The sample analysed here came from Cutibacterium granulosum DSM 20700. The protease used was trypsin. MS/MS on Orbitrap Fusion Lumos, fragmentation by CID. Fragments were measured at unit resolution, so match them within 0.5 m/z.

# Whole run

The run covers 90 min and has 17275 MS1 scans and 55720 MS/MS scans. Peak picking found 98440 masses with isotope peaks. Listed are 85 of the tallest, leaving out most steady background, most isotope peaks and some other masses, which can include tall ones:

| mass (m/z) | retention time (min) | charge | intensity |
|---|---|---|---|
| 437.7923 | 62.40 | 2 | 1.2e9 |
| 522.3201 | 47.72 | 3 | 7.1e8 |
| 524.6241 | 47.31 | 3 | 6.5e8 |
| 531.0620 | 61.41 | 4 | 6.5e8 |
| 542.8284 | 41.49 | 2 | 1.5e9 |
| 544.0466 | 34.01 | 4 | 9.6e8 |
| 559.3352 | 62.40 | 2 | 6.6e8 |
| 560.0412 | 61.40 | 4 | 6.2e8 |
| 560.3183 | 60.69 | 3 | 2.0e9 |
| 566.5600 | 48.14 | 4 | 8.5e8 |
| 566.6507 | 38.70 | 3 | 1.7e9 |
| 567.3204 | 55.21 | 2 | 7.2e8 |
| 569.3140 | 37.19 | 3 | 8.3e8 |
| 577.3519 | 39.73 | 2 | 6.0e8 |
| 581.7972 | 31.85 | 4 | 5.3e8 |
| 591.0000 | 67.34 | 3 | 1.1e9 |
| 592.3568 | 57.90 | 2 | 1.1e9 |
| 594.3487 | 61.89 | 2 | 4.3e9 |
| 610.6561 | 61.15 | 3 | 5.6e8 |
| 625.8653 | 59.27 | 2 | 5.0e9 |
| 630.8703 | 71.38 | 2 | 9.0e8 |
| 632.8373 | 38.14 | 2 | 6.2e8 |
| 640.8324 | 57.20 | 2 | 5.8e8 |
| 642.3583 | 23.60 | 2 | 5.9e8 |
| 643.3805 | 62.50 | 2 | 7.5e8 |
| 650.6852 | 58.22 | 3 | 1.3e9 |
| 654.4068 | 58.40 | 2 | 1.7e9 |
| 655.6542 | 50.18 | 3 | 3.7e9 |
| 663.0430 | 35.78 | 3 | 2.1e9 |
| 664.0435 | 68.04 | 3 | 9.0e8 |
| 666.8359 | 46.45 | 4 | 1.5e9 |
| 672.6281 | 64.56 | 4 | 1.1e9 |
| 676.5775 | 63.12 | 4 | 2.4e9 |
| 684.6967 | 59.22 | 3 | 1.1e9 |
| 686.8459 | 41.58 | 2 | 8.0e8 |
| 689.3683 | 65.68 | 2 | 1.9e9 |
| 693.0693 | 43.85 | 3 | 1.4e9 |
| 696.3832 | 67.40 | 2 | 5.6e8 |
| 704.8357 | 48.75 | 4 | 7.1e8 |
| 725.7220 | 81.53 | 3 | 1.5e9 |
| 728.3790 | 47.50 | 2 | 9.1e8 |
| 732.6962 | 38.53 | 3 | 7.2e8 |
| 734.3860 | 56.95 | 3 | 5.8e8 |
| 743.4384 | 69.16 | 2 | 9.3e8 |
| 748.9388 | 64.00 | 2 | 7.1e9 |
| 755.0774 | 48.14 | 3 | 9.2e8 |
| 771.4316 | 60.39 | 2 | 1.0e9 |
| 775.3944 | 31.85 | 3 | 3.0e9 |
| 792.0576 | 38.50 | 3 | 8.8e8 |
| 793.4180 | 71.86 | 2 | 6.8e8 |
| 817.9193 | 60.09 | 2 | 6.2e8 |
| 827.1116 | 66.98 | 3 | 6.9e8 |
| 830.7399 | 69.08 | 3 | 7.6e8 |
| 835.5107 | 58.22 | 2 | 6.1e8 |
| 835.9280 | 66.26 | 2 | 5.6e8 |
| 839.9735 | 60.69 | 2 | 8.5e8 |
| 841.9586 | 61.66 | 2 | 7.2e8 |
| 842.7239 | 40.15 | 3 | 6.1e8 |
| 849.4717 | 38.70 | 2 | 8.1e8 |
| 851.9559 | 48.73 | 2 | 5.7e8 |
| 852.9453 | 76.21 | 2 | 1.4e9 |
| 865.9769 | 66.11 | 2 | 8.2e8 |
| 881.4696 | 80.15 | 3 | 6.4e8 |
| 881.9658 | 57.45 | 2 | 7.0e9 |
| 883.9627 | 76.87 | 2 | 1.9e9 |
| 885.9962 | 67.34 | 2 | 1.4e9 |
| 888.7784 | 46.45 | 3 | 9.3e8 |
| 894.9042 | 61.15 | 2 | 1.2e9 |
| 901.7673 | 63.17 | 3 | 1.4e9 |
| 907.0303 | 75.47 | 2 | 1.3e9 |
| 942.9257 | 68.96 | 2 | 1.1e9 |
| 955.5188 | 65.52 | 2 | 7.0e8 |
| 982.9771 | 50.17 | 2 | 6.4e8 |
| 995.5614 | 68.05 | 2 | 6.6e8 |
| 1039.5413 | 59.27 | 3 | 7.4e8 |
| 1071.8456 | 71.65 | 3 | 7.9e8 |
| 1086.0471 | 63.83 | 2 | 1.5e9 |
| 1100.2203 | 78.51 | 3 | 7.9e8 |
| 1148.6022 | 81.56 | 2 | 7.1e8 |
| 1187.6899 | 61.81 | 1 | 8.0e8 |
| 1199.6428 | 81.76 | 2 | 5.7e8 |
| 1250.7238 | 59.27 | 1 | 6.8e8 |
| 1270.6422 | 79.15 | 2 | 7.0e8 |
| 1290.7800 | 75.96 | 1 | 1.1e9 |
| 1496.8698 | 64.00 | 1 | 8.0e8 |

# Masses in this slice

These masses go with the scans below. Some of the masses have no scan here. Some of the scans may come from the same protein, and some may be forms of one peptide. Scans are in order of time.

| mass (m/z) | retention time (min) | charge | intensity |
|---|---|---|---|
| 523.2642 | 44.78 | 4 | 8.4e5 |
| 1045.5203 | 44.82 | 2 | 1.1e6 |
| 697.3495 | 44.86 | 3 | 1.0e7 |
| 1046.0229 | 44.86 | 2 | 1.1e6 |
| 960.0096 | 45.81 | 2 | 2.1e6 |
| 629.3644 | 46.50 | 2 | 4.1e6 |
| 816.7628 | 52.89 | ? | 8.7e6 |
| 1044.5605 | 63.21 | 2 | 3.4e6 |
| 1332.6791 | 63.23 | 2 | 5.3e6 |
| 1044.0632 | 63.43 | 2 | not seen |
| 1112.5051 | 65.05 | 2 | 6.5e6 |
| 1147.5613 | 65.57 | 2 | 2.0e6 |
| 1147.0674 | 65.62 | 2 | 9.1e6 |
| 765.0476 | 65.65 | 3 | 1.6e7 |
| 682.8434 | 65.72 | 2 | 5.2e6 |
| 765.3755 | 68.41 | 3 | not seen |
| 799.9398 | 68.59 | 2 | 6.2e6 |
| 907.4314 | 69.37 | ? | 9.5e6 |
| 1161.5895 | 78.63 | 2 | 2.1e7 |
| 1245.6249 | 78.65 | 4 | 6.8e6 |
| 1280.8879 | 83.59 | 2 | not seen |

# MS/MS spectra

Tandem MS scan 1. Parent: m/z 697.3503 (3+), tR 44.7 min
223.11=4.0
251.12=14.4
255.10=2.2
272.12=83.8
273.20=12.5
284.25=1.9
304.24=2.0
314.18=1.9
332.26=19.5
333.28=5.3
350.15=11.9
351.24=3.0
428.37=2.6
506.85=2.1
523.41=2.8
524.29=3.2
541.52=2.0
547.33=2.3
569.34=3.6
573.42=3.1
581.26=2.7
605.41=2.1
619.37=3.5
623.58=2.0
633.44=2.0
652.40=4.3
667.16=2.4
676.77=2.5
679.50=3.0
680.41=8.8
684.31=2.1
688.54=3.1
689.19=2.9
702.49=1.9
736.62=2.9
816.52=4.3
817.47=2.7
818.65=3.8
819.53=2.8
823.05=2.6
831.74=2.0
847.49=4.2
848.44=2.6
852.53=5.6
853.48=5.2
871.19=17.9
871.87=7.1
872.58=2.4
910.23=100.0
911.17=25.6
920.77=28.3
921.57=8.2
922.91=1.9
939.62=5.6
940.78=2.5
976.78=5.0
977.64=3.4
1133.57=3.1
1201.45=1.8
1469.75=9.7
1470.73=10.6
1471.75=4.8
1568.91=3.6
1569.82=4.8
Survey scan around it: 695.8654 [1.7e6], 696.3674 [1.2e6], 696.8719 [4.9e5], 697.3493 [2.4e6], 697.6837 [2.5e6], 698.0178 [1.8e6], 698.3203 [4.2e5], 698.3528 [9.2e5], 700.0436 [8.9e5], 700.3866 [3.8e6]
Fragment ions: 272.12 -> y2, 524.29 -> y4, 652.40 -> y5, 736.62 -> y12^2, 871.19 -> y15^2, 920.77 -> y16^2, 251.12 -> b2, 350.15 -> b3, 619.37 -> b6, 847.49 -> b8, 910.23 -> b16^2, 255.10 -> y2-17, 332.26 -> b3-18, 223.11 -> a2, 351.24 -> b3 isotope, 848.44 -> b8 isotope
Ranking:
#1 HIVPGDLDEYVTVQHDPR | 99%
Protein: Aminopeptidase (L860_01605, A0A9X5R1N6)

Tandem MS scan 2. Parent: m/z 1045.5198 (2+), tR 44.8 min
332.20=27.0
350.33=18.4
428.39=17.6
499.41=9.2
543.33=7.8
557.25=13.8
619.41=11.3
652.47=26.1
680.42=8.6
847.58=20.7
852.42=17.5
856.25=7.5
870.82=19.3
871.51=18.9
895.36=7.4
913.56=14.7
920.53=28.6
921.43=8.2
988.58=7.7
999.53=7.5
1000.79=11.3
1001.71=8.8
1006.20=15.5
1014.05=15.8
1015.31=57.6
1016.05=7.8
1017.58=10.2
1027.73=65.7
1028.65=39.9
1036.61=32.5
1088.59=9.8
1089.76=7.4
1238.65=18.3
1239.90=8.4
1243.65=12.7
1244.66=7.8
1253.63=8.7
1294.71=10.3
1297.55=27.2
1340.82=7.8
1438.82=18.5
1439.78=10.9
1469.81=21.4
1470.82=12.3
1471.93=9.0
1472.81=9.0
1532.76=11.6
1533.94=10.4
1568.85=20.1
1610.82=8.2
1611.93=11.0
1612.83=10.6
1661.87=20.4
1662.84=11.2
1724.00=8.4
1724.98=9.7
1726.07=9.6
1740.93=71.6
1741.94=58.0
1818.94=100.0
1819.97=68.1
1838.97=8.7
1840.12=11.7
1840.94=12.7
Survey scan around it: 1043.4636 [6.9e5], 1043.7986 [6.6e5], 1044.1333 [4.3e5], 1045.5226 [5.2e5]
The same neutral mass as scan 1, in a different charge state and at about the same time. Recurring here: scan 1's b3, b6, b8, y5 and y16^2.
Fragment ions: 652.47 -> y5, 1243.65 -> y10, 1740.93 -> y15, 1840.12 -> y16, 920.53 -> y16^2, 350.33 -> b3, 619.41 -> b6, 847.58 -> b8, 1238.65 -> b11, 1438.82 -> b13, 1818.94 -> b16, 1340.82 -> y11-18, 1568.85 -> y13-18, 852.42 -> y7 or b15^2, 1036.61 -> precursor-18^2, 1244.66 -> y10 isotope, 1439.78 -> b13 isotope, 1741.94 -> y15 isotope, 1819.97 -> b16 isotope, 1840.94 -> y16 isotope
Ranking:
#1 HIVPGDLDEYVTVQHDPR | 90%
Protein: Aminopeptidase (L860_01605, A0A9X5R1N6)

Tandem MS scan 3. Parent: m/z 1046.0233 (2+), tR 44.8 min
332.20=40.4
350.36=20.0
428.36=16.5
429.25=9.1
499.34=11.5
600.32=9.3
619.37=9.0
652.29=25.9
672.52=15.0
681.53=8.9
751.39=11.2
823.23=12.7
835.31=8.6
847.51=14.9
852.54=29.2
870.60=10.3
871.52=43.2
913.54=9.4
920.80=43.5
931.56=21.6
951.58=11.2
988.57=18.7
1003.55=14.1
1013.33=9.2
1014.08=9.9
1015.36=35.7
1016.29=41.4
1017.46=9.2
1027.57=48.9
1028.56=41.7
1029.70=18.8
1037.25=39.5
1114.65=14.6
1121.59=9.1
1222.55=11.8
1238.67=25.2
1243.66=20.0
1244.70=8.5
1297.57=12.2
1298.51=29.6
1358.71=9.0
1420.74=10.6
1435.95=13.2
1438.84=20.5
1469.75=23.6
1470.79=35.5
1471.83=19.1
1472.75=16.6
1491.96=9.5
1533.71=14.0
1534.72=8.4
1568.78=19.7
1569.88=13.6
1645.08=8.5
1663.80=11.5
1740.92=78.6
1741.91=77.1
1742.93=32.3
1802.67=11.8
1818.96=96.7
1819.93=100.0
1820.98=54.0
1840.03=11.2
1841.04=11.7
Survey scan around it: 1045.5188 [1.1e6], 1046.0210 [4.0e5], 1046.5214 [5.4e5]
Fragment ions: 652.29 -> y5, 751.39 -> y6, 852.54 -> y7, 951.58 -> y8, 1114.65 -> y9, 1243.66 -> y10, 1358.71 -> y11, 1471.83 -> y12, 1740.92 -> y15, 1840.03 -> y16, 920.80 -> y16^2, 350.36 -> b3, 619.37 -> b6, 847.51 -> b8, 1238.67 -> b11, 1438.84 -> b13, 1818.96 -> b16, 1568.78 -> y13-18, 332.20 -> b3-18, 1121.59 -> b10-18, 1420.74 -> b13-18, 1244.70 -> y10 isotope, 1472.75 -> y12 isotope, 1569.88 -> y13-18 isotope, 1741.91 -> y15 isotope, 1819.93 -> b16 isotope, 1841.04 -> y16 isotope
Ranking:
#1 HIVPGDLDEYVTVQHDPR with an M+1 precursor | 99%
Protein: Aminopeptidase (L860_01605, A0A9X5R1N6)

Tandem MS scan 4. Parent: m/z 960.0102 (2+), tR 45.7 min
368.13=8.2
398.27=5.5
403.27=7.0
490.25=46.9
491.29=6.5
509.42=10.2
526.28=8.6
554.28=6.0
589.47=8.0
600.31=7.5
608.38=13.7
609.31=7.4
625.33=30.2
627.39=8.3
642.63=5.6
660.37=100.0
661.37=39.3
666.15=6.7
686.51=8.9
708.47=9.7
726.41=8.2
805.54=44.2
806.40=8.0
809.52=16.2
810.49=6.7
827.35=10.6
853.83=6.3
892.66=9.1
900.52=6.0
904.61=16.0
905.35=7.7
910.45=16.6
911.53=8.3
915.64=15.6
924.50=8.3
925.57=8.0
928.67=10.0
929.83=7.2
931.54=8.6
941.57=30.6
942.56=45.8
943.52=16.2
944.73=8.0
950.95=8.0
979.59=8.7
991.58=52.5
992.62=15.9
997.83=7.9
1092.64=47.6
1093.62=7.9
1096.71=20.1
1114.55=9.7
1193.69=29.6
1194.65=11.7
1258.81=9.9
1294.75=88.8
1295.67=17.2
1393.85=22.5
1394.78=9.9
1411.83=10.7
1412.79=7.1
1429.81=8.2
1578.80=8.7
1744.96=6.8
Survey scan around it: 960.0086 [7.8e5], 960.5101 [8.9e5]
Fragment ions: 403.27 -> y3, 490.25 -> y4, 589.47 -> y5, 805.54 -> y7, 904.61 -> y8, 991.58 -> y9, 1092.64 -> y10, 1193.69 -> y11, 1294.75 -> y12, 1393.85 -> y13, 1578.80 -> y15, 526.28 -> b5, 625.33 -> b6, 726.41 -> b7, 827.35 -> b8, 928.67 -> b9, 1114.55 -> b11, 1429.81 -> b14, 1744.96 -> b17, 509.42 -> b5-17, 608.38 -> b6-17, 708.47 -> b7-18, 809.52 -> b8-18, 910.45 -> b9-18, 997.83 -> b10-18, 1096.71 -> b11-18, 1411.83 -> b14-18, 900.52 -> a9, 950.95 -> precursor-18^2, 491.29 -> y4 isotope, 806.40 -> y7 isotope, 929.83 -> b9 isotope, 992.62 -> y9 isotope, 1093.62 -> y10 isotope, 1194.65 -> y11 isotope, 1295.67 -> y12 isotope, 1394.78 -> y13 isotope
Ranking:
#1 IVQNAVTTTSVDTVSLDR | 99%
Protein: Aminopeptidase (L860_01605, A0A9X5R1N6)

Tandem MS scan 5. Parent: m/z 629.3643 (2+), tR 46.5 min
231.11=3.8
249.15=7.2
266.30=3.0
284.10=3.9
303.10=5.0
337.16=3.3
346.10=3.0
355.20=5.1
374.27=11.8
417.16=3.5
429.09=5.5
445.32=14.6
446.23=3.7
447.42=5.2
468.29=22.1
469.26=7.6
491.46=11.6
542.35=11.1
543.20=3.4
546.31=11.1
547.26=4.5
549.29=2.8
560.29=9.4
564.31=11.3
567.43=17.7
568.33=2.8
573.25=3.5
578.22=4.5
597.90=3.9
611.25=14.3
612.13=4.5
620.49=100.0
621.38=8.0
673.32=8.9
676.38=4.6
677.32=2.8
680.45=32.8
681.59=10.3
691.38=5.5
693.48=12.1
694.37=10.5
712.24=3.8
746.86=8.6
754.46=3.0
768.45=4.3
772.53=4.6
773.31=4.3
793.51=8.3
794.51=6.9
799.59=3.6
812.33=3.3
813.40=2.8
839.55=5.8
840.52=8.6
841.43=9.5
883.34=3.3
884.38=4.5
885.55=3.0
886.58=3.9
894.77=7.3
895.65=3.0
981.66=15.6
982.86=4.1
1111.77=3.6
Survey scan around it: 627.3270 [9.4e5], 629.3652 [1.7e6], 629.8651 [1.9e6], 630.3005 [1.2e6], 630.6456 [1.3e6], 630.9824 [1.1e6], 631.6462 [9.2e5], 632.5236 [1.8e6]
Fragment ions: 284.10 -> y2, 355.20 -> y3, 468.29 -> y4, 567.43 -> y5, 680.45 -> y6, 793.51 -> y7, 981.66 -> y9, 491.46 -> y9^2, 578.22 -> b5, 691.38 -> b6, 346.10 -> b3-18, 560.29 -> b5-18, 673.32 -> b6-18, 772.53 -> b7-18, 249.15 -> a2, 620.49 -> precursor-18^2, 469.26 -> y4 isotope, 568.33 -> y5 isotope, 681.59 -> y6 isotope, 982.86 -> y9 isotope
Ranking:
#1 EFSTILVIAHK | 99%
Protein: ABC transporter (L860_11190, A0A9X5LS76)

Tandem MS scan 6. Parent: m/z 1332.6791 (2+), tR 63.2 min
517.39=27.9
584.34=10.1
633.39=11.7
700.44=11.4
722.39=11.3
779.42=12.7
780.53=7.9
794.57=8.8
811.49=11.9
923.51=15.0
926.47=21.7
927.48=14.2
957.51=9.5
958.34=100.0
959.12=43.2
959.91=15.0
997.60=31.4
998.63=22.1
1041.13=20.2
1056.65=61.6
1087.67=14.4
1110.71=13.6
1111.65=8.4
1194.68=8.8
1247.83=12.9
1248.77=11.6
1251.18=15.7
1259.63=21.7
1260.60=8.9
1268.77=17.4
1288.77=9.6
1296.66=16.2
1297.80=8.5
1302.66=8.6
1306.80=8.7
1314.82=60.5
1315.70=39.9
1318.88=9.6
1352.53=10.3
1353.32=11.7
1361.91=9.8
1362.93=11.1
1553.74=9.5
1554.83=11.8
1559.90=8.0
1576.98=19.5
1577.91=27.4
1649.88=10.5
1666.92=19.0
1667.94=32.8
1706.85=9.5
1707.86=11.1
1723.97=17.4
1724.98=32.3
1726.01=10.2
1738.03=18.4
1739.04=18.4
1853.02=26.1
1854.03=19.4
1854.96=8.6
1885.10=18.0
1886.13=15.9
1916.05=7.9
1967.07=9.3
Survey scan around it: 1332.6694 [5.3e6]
Fragment ions: 517.39 -> y4, 779.42 -> y6, 926.47 -> y7, 997.60 -> y8, 1110.71 -> y9, 1247.83 -> y10, 1362.93 -> y11, 1577.91 -> y13, 1724.98 -> y14, 1854.03 -> y15, 1967.07 -> y16, 1041.13 -> y17^2, 584.34 -> b5, 811.49 -> b7, 1087.67 -> b9, 1302.66 -> b11, 1554.83 -> b13, 1667.94 -> b14, 1559.90 -> y13-18, 794.57 -> b7-17, 923.51 -> b8-17, 1649.88 -> b14-18, 927.48 -> y7 isotope, 998.63 -> y8 isotope, 1111.65 -> y9 isotope, 1248.77 -> y10 isotope, 1726.01 -> y14 isotope, 1854.96 -> y15 isotope
Ranking:
#1 NLNIENLEFSQN[+0.9840]HIAFFDKIEK | 75%
#2 NLNIENLEFSQNHIAFFDKIEK with an M+1 precursor | 10%
#3 NLNIENLEFSQ[+0.9840]NHIAFFDKIEK | 5%
Protein: Aminopeptidase (L860_01605, A0A9X5R1N6)

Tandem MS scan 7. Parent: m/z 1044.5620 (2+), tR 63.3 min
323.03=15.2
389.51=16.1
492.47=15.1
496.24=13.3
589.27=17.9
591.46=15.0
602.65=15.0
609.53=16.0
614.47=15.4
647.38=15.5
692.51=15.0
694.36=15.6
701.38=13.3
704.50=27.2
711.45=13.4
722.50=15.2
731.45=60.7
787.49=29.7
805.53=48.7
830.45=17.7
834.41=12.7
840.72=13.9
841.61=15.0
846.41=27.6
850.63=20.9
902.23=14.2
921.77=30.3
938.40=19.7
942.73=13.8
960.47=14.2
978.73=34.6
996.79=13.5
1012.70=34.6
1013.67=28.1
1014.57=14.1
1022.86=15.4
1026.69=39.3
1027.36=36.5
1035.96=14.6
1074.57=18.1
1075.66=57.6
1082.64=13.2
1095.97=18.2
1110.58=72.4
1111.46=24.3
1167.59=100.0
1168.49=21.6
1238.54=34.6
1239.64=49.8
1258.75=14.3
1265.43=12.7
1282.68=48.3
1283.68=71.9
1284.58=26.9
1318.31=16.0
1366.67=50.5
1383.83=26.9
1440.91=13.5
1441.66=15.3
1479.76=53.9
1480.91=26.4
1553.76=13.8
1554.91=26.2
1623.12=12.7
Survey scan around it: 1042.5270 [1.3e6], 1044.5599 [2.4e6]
Fragment ions: 1282.68 -> y10, 1383.83 -> y11, 692.51 -> y11^2, 1440.91 -> y12, 1553.76 -> y13, 647.38 -> b6, 704.50 -> b7, 805.53 -> b8, 787.49 -> b8-18, 1082.64 -> b11-18
Ranking:
#1 VLAIHLGTPPTSFTWQYR with an M+1 precursor | 90%
Protein: Aminopeptidase (L860_01605, A0A9X5R1N6)

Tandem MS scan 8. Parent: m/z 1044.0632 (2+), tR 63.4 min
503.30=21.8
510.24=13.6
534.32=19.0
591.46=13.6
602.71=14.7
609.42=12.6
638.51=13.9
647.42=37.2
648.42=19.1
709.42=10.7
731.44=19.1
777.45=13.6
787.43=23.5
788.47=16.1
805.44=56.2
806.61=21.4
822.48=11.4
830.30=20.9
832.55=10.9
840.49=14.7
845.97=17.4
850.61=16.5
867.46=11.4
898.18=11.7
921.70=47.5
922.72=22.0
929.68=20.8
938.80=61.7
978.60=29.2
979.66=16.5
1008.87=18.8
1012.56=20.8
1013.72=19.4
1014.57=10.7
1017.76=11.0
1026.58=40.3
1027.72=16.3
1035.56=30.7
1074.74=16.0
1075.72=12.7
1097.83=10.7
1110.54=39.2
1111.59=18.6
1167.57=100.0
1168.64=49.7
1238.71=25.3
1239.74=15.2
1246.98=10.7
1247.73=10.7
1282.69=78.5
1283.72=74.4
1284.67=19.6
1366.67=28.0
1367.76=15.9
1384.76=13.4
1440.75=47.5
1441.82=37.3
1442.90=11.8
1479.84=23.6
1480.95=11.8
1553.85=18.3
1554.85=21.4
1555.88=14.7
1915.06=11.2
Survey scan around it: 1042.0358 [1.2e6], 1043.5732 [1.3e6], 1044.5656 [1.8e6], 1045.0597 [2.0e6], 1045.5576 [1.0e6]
Fragment ions: 1282.69 -> y10, 1440.75 -> y12, 1553.85 -> y13, 845.97 -> y14^2, 534.32 -> b5, 647.42 -> b6, 805.44 -> b8, 1366.67 -> y11-17, 787.43 -> b8-18, 777.45 -> a8 or y13^2, 648.42 -> b6 isotope, 806.61 -> b8 isotope, 1283.72 -> y10 isotope, 1367.76 -> y11-17 isotope, 1441.82 -> y12 isotope, 1554.85 -> y13 isotope
Ranking:
#1 VLAIHLGTPPTSFTWQYR | 55%
Protein: Aminopeptidase (L860_01605, A0A9X5R1N6), if the peptide is right

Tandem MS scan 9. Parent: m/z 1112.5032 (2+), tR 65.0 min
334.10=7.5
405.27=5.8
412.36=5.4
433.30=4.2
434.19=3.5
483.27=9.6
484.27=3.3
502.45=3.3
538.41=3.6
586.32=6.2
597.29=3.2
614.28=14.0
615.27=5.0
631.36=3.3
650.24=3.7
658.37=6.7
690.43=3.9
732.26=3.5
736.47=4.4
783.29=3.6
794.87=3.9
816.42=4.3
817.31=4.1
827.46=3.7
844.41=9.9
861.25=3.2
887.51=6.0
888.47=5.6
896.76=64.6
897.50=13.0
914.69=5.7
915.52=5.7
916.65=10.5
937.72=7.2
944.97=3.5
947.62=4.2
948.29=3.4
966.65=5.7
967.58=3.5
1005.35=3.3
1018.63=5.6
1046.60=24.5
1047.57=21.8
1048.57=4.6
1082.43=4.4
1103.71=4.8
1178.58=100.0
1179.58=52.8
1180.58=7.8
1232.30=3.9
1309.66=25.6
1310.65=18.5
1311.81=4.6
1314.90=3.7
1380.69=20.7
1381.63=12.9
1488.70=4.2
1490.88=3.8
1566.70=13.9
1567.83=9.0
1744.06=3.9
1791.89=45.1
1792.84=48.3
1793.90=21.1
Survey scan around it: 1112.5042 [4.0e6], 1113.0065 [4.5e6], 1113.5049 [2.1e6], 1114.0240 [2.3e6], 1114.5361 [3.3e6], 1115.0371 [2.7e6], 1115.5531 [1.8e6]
Fragment ions: 736.47 -> y7, 1178.58 -> y11, 1309.66 -> y12, 1380.69 -> y13, 1566.70 -> y14, 1791.89 -> y16, 896.76 -> y16^2, 433.30 -> b4, 658.37 -> b6, 844.41 -> b7, 915.52 -> b8, 1046.60 -> b9, 1488.70 -> b13, 631.36 -> y6-18, 827.46 -> b7-17, 897.50 -> b8-18, 405.27 -> a4, 502.45 -> a5, 1018.63 -> a9, 1103.71 -> precursor-18^2, 1179.58 -> y11 isotope, 1310.65 -> y12 isotope, 1381.63 -> y13 isotope, 1567.83 -> y14 isotope, 1792.84 -> y16 isotope
Ranking:
#1 YGLVPQWAMPDTESSGNTDR | 90%
Protein: Aminopeptidase (L860_01605, A0A9X5R1N6)

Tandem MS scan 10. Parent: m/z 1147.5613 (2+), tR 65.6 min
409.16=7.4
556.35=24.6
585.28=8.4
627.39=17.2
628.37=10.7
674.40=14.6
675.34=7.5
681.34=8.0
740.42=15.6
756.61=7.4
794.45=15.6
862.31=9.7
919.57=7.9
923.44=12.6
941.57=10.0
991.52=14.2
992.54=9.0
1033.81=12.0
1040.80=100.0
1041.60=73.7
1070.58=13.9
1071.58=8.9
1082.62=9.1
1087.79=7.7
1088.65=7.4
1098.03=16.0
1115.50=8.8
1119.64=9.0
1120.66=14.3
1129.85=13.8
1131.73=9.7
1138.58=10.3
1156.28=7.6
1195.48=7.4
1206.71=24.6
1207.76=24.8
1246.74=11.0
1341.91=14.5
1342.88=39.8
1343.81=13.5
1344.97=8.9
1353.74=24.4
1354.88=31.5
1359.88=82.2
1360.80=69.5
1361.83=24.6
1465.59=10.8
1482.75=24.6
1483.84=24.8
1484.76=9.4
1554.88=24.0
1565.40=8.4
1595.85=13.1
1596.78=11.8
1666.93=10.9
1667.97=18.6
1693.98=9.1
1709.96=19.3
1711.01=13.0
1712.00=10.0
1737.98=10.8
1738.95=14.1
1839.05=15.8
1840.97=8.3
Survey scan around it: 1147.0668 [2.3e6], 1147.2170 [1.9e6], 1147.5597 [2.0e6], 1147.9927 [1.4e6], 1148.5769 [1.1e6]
Fragment ions: 409.16 -> y3, 556.35 -> y4, 627.39 -> y5, 740.42 -> y6, 991.52 -> y8, 1119.64 -> y9, 1206.71 -> y10, 1353.74 -> y11, 1482.75 -> y12, 1595.85 -> y13, 1709.96 -> y14, 1839.05 -> y15, 1033.81 -> y17^2, 585.28 -> b5, 941.57 -> b8, 1088.65 -> b9, 1554.88 -> b13, 1667.97 -> b14, 1738.95 -> b15, 681.34 -> b6-18, 794.45 -> b7-18, 923.44 -> b8-18, 1070.58 -> b9-18, 1138.58 -> precursor-18^2, 992.54 -> y8 isotope, 1483.84 -> y12 isotope, 1596.78 -> y13 isotope, 1711.01 -> y14 isotope
Ranking:
#1 N[+0.9840]LNIENLEFSQNHIAFFDK | 60%
#2 NLN[+0.9840]IENLEFSQNHIAFFDK | 35%
Protein: Aminopeptidase (L860_01605, A0A9X5R1N6)

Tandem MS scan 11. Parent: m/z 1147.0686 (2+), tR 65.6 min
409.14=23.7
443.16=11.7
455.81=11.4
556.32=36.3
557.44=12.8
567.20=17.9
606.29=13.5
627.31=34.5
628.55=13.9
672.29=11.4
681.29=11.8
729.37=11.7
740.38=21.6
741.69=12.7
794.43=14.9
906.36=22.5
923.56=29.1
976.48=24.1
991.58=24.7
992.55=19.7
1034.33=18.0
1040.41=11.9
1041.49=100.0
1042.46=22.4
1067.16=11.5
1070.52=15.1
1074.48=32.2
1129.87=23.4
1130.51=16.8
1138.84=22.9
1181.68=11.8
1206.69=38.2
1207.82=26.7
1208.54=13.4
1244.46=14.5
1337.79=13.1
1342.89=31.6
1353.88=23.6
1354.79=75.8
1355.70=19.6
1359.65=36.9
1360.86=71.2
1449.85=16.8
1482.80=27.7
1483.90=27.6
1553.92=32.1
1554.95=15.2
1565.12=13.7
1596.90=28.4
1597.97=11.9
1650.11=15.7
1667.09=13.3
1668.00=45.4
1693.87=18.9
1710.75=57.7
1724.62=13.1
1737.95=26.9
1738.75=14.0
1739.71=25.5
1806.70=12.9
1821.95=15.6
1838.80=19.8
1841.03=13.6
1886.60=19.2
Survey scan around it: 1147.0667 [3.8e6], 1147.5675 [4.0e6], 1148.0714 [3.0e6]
Fragment ions: 556.32 -> y4, 627.31 -> y5, 740.38 -> y6, 991.58 -> y8, 1206.69 -> y10, 1353.88 -> y11, 1482.80 -> y12, 976.48 -> y16^2, 1553.92 -> b13, 1737.95 -> b15, 1821.95 -> y15-17, 794.43 -> b7-17, 923.56 -> b8-17, 1070.52 -> b9-17, 557.44 -> y4 isotope, 992.55 -> y8 isotope, 1207.82 -> y10 isotope, 1483.90 -> y12 isotope, 1554.95 -> b13 isotope, 1738.75 -> b15 isotope
Ranking:
#1 NLNIENLEFSQNHIAFFDK | 99%
Protein: Aminopeptidase (L860_01605, A0A9X5R1N6)

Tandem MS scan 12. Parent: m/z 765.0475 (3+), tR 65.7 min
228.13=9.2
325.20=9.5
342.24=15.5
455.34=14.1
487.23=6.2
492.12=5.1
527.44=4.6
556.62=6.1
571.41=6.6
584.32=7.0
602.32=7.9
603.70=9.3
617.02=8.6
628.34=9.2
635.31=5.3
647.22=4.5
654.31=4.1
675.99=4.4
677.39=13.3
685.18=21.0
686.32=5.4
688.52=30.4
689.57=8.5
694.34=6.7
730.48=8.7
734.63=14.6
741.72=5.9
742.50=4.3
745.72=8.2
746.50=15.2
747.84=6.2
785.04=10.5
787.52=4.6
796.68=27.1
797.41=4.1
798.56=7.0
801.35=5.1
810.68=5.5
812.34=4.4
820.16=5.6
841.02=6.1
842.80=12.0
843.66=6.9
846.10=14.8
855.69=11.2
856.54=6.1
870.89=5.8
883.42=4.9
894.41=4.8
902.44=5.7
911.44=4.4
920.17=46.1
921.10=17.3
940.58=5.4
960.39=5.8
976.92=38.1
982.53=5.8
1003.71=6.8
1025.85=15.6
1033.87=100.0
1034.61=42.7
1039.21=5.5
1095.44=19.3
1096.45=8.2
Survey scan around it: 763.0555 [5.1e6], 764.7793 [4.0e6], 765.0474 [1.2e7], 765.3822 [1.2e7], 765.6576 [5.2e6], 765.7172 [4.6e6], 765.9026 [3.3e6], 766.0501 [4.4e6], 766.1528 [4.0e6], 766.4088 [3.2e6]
Fragment ions: 603.70 -> y10^2, 677.39 -> y11^2, 798.56 -> y13^2, 855.69 -> y14^2, 920.17 -> y15^2, 976.92 -> y16^2, 1033.87 -> y17^2, 228.13 -> b2, 342.24 -> b3, 455.34 -> b4, 584.32 -> b5, 940.58 -> b8, 325.20 -> b3-17
Ranking:
#1 NLNIENLEFSQNHIAFFDK | 99%
Protein: Aminopeptidase (L860_01605, A0A9X5R1N6)

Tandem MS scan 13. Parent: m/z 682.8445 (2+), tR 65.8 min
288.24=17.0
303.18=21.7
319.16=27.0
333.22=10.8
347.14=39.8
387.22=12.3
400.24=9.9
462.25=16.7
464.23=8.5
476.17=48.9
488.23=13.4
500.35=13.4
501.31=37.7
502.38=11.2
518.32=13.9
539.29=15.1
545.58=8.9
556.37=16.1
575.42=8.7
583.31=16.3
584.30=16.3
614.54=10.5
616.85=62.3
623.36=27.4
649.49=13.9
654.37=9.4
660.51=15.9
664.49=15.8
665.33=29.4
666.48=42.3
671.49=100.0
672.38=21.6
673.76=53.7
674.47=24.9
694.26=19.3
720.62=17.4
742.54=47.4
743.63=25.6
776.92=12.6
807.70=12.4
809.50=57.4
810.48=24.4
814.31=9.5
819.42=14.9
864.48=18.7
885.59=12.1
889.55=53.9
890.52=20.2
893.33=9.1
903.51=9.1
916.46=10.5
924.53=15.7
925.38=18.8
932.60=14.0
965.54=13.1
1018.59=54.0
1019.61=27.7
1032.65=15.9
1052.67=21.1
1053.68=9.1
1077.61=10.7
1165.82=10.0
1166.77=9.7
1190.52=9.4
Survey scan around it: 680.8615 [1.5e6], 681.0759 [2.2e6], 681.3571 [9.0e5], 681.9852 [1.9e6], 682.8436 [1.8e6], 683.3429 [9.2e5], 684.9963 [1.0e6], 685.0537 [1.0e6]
Fragment ions: 288.24 -> y2, 387.22 -> y3, 501.31 -> y4, 614.54 -> y5, 671.49 -> y6, 742.54 -> y7, 889.55 -> y8, 1018.59 -> y9, 347.14 -> b2, 476.17 -> b3, 623.36 -> b4, 694.26 -> b5, 864.48 -> b7, 1077.61 -> b9, 1190.52 -> b10, 654.37 -> y6-17, 319.16 -> a2, 673.76 -> precursor-18^2, 502.38 -> y4 isotope, 672.38 -> y6 isotope, 743.63 -> y7 isotope, 890.52 -> y8 isotope, 1019.61 -> y9 isotope
Ranking:
#1 C[+57.0215]WEFAGLNVIR | 99%
Protein: Aminopeptidase (L860_01605, A0A9X5R1N6)

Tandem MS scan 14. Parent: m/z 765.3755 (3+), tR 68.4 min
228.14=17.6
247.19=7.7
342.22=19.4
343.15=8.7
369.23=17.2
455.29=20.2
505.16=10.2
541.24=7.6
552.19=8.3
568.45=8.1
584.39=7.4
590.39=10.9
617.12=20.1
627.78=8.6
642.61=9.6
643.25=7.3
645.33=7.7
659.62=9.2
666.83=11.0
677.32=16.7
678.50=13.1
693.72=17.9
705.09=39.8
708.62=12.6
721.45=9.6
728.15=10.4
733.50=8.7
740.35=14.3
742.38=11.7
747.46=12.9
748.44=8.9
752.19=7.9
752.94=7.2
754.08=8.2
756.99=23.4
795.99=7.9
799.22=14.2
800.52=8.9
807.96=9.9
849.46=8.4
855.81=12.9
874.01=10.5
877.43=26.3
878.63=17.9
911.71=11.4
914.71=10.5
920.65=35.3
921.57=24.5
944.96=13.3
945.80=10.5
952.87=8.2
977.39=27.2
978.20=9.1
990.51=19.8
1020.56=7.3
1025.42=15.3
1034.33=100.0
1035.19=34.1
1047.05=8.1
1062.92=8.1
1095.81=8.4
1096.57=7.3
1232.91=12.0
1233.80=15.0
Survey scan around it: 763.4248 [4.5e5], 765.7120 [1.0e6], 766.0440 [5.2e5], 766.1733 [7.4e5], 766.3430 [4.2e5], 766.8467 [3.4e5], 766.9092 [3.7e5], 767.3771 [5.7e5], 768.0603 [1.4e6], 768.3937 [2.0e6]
Fragment ions: 740.35 -> y6, 877.43 -> y7, 742.38 -> y12^2, 799.22 -> y13^2, 855.81 -> y14^2, 920.65 -> y15^2, 1034.33 -> y17^2, 228.14 -> b2, 342.22 -> b3, 455.29 -> b4, 584.39 -> b5, 733.50 -> y12-18^2, 878.63 -> y7 isotope
Ranking:
#1 NLNIENLEFSQN[+0.9840]HIAFFDK | 50%
#2 NLNIENLEFSQ[+0.9840]NHIAFFDK | 25%
#3 NLNIEN[+0.9840]LEFSQNHIAFFDK | 20%
Protein: Aminopeptidase (L860_01605, A0A9X5R1N6)

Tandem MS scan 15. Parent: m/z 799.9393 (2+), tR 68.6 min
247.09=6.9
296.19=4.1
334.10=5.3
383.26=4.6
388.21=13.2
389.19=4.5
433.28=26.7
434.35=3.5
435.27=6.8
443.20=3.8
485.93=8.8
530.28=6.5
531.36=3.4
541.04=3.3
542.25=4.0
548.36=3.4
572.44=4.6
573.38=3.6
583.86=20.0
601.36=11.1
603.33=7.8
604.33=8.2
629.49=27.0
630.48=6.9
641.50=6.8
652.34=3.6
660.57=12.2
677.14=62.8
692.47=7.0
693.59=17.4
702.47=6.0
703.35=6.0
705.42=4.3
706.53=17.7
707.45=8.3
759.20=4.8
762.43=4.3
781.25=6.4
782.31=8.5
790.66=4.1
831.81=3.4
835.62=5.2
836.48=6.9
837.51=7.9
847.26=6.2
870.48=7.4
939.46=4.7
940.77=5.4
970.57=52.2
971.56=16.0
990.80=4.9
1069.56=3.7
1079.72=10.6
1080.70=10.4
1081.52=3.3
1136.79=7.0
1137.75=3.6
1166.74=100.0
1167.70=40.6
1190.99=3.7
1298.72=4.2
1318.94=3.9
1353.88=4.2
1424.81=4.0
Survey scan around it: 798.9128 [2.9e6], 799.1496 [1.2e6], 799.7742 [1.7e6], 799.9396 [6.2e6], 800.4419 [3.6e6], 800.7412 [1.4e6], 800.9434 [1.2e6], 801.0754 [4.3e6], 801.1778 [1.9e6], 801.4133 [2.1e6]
Fragment ions: 531.36 -> y5, 660.57 -> y6, 970.57 -> y9, 485.93 -> y9^2, 1166.74 -> y11, 583.86 -> y11^2, 677.14 -> y12^2, 247.09 -> b2, 433.28 -> b3, 530.28 -> b4, 629.49 -> b5, 939.46 -> b8, 1424.81 -> b13, 601.36 -> a5, 434.35 -> b3 isotope, 630.48 -> b5 isotope, 971.56 -> y9 isotope, 1167.70 -> y11 isotope
Ranking:
#1 VFWPVPNVESGLVR | 99%
Protein: Ribosomal RNA small subunit methyltransferase A (rsmA, A0A9X5LTZ3)

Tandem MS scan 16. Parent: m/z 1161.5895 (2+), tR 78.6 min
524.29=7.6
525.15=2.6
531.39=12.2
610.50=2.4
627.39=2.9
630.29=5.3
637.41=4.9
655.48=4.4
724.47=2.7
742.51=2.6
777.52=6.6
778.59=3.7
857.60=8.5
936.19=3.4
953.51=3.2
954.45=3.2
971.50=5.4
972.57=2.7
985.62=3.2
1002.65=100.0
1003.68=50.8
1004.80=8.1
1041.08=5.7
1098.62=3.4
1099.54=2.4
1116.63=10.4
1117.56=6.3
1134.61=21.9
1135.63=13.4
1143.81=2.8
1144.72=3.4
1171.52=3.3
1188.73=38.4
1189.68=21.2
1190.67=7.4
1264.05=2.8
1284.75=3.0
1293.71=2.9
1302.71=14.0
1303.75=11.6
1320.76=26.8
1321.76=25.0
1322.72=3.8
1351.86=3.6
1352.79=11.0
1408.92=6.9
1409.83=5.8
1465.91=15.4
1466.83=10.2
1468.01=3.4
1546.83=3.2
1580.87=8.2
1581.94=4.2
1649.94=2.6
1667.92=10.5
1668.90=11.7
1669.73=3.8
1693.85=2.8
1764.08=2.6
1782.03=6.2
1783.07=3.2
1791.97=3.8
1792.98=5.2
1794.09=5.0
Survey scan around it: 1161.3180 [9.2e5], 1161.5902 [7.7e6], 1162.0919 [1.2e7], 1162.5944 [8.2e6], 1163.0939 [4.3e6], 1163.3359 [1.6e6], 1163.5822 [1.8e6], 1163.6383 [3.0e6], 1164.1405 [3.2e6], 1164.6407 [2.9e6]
Fragment ions: 531.39 -> y5, 777.52 -> y7, 1002.65 -> y9, 1188.73 -> y10, 1351.86 -> y11, 1408.92 -> y12, 1465.91 -> y13, 1580.87 -> y14, 1667.92 -> y15, 655.48 -> b6, 742.51 -> b7, 857.60 -> b8, 971.50 -> b10, 1134.61 -> b11, 1320.76 -> b12, 1791.97 -> b16, 985.62 -> y9-17, 1649.94 -> y15-18, 524.29 -> b5-18, 637.41 -> b6-18, 724.47 -> b7-18, 953.51 -> b10-18, 1116.63 -> b11-18, 1302.71 -> b12-18, 627.39 -> a6, 525.15 -> b5-18 isotope, 778.59 -> y7 isotope, 972.57 -> b10 isotope, 1003.68 -> y9 isotope, 1117.56 -> b11-18 isotope, 1135.63 -> b11 isotope, 1189.68 -> y10 isotope, 1303.75 -> b12-18 isotope, 1321.76 -> b12 isotope, 1409.83 -> y12 isotope, 1466.83 -> y13 isotope, 1581.94 -> y14 isotope, 1668.90 -> y15 isotope, 1792.98 -> b16 isotope
Ranking:
#1 ELLGELSDGGYWPQFVDIVGK | 99%
Protein: Aminopeptidase (L860_01605, A0A9X5R1N6)

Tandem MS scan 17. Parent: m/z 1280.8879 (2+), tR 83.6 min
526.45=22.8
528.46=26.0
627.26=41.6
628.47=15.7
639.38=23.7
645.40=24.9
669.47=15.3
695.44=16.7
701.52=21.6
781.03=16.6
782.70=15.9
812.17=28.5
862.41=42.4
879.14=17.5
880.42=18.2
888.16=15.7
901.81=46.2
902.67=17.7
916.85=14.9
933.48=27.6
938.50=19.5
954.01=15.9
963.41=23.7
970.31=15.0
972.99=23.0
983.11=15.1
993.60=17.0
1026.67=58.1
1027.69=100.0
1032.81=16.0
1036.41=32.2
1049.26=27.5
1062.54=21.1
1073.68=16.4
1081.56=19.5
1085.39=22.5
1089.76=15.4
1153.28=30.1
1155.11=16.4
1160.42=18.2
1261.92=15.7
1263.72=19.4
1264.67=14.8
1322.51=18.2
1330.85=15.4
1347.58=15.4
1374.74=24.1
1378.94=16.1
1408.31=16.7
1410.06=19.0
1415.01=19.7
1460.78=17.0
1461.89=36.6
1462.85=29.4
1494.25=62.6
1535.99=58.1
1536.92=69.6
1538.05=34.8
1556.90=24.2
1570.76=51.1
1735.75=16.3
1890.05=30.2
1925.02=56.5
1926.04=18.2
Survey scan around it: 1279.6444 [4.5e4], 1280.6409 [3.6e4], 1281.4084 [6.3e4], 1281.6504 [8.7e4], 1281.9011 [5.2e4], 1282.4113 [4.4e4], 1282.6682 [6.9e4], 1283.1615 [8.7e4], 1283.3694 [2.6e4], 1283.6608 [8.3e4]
Fragment ions: none made
Ranking: unassigned

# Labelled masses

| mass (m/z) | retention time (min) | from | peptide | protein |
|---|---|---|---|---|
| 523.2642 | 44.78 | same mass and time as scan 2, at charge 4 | HIVPGDLDEYVTVQHDPR | Aminopeptidase (A0A9X5R1N6) |
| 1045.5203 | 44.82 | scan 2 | HIVPGDLDEYVTVQHDPR | Aminopeptidase (A0A9X5R1N6) |
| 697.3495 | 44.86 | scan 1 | HIVPGDLDEYVTVQHDPR | Aminopeptidase (A0A9X5R1N6) |
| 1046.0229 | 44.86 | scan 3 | HIVPGDLDEYVTVQHDPR with an M+1 precursor | Aminopeptidase (A0A9X5R1N6) |
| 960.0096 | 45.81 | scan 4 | IVQNAVTTTSVDTVSLDR | Aminopeptidase (A0A9X5R1N6) |
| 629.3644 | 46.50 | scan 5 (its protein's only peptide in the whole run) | EFSTILVIAHK | ABC transporter (A0A9X5LS76) (rests on one peptide) |
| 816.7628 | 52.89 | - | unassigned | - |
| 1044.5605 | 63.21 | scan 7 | VLAIHLGTPPTSFTWQYR with an M+1 precursor | Aminopeptidase (A0A9X5R1N6) |
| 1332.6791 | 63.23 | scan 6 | NLNIENLEFSQN[+0.9840]HIAFFDKIEK (uncertain) | Aminopeptidase (A0A9X5R1N6) |
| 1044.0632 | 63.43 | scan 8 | VLAIHLGTPPTSFTWQYR (uncertain) | Aminopeptidase (A0A9X5R1N6), if the peptide is right |
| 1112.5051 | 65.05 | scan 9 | YGLVPQWAMPDTESSGNTDR | Aminopeptidase (A0A9X5R1N6) |
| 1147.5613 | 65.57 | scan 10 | N[+0.9840]LNIENLEFSQNHIAFFDK (site uncertain) | Aminopeptidase (A0A9X5R1N6) |
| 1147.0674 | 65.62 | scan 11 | NLNIENLEFSQNHIAFFDK | Aminopeptidase (A0A9X5R1N6) |
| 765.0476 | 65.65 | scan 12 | NLNIENLEFSQNHIAFFDK | Aminopeptidase (A0A9X5R1N6) |
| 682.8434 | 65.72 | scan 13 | C[+57.0215]WEFAGLNVIR | Aminopeptidase (A0A9X5R1N6) |
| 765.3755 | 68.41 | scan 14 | NLNIENLEFSQN[+0.9840]HIAFFDK (site uncertain) | Aminopeptidase (A0A9X5R1N6) |
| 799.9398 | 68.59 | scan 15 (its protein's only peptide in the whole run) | VFWPVPNVESGLVR | rsmA (rests on one peptide) |
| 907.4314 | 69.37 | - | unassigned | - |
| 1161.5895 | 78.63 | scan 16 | ELLGELSDGGYWPQFVDIVGK | Aminopeptidase (A0A9X5R1N6) |
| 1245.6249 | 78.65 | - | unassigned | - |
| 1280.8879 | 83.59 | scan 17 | unassigned | - |

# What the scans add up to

- Scans 1, 2, 3, 4, 6, 7, 9, 10, 11, 12, 13, 14 and 16: 8 peptides of Aminopeptidase (L860_01605, A0A9X5R1N6). These scans cover residues 27-44, 72-82, 88-109, 132-172, 215-232 and 252-269 of its 440 residues. Scan 8 may belong here too.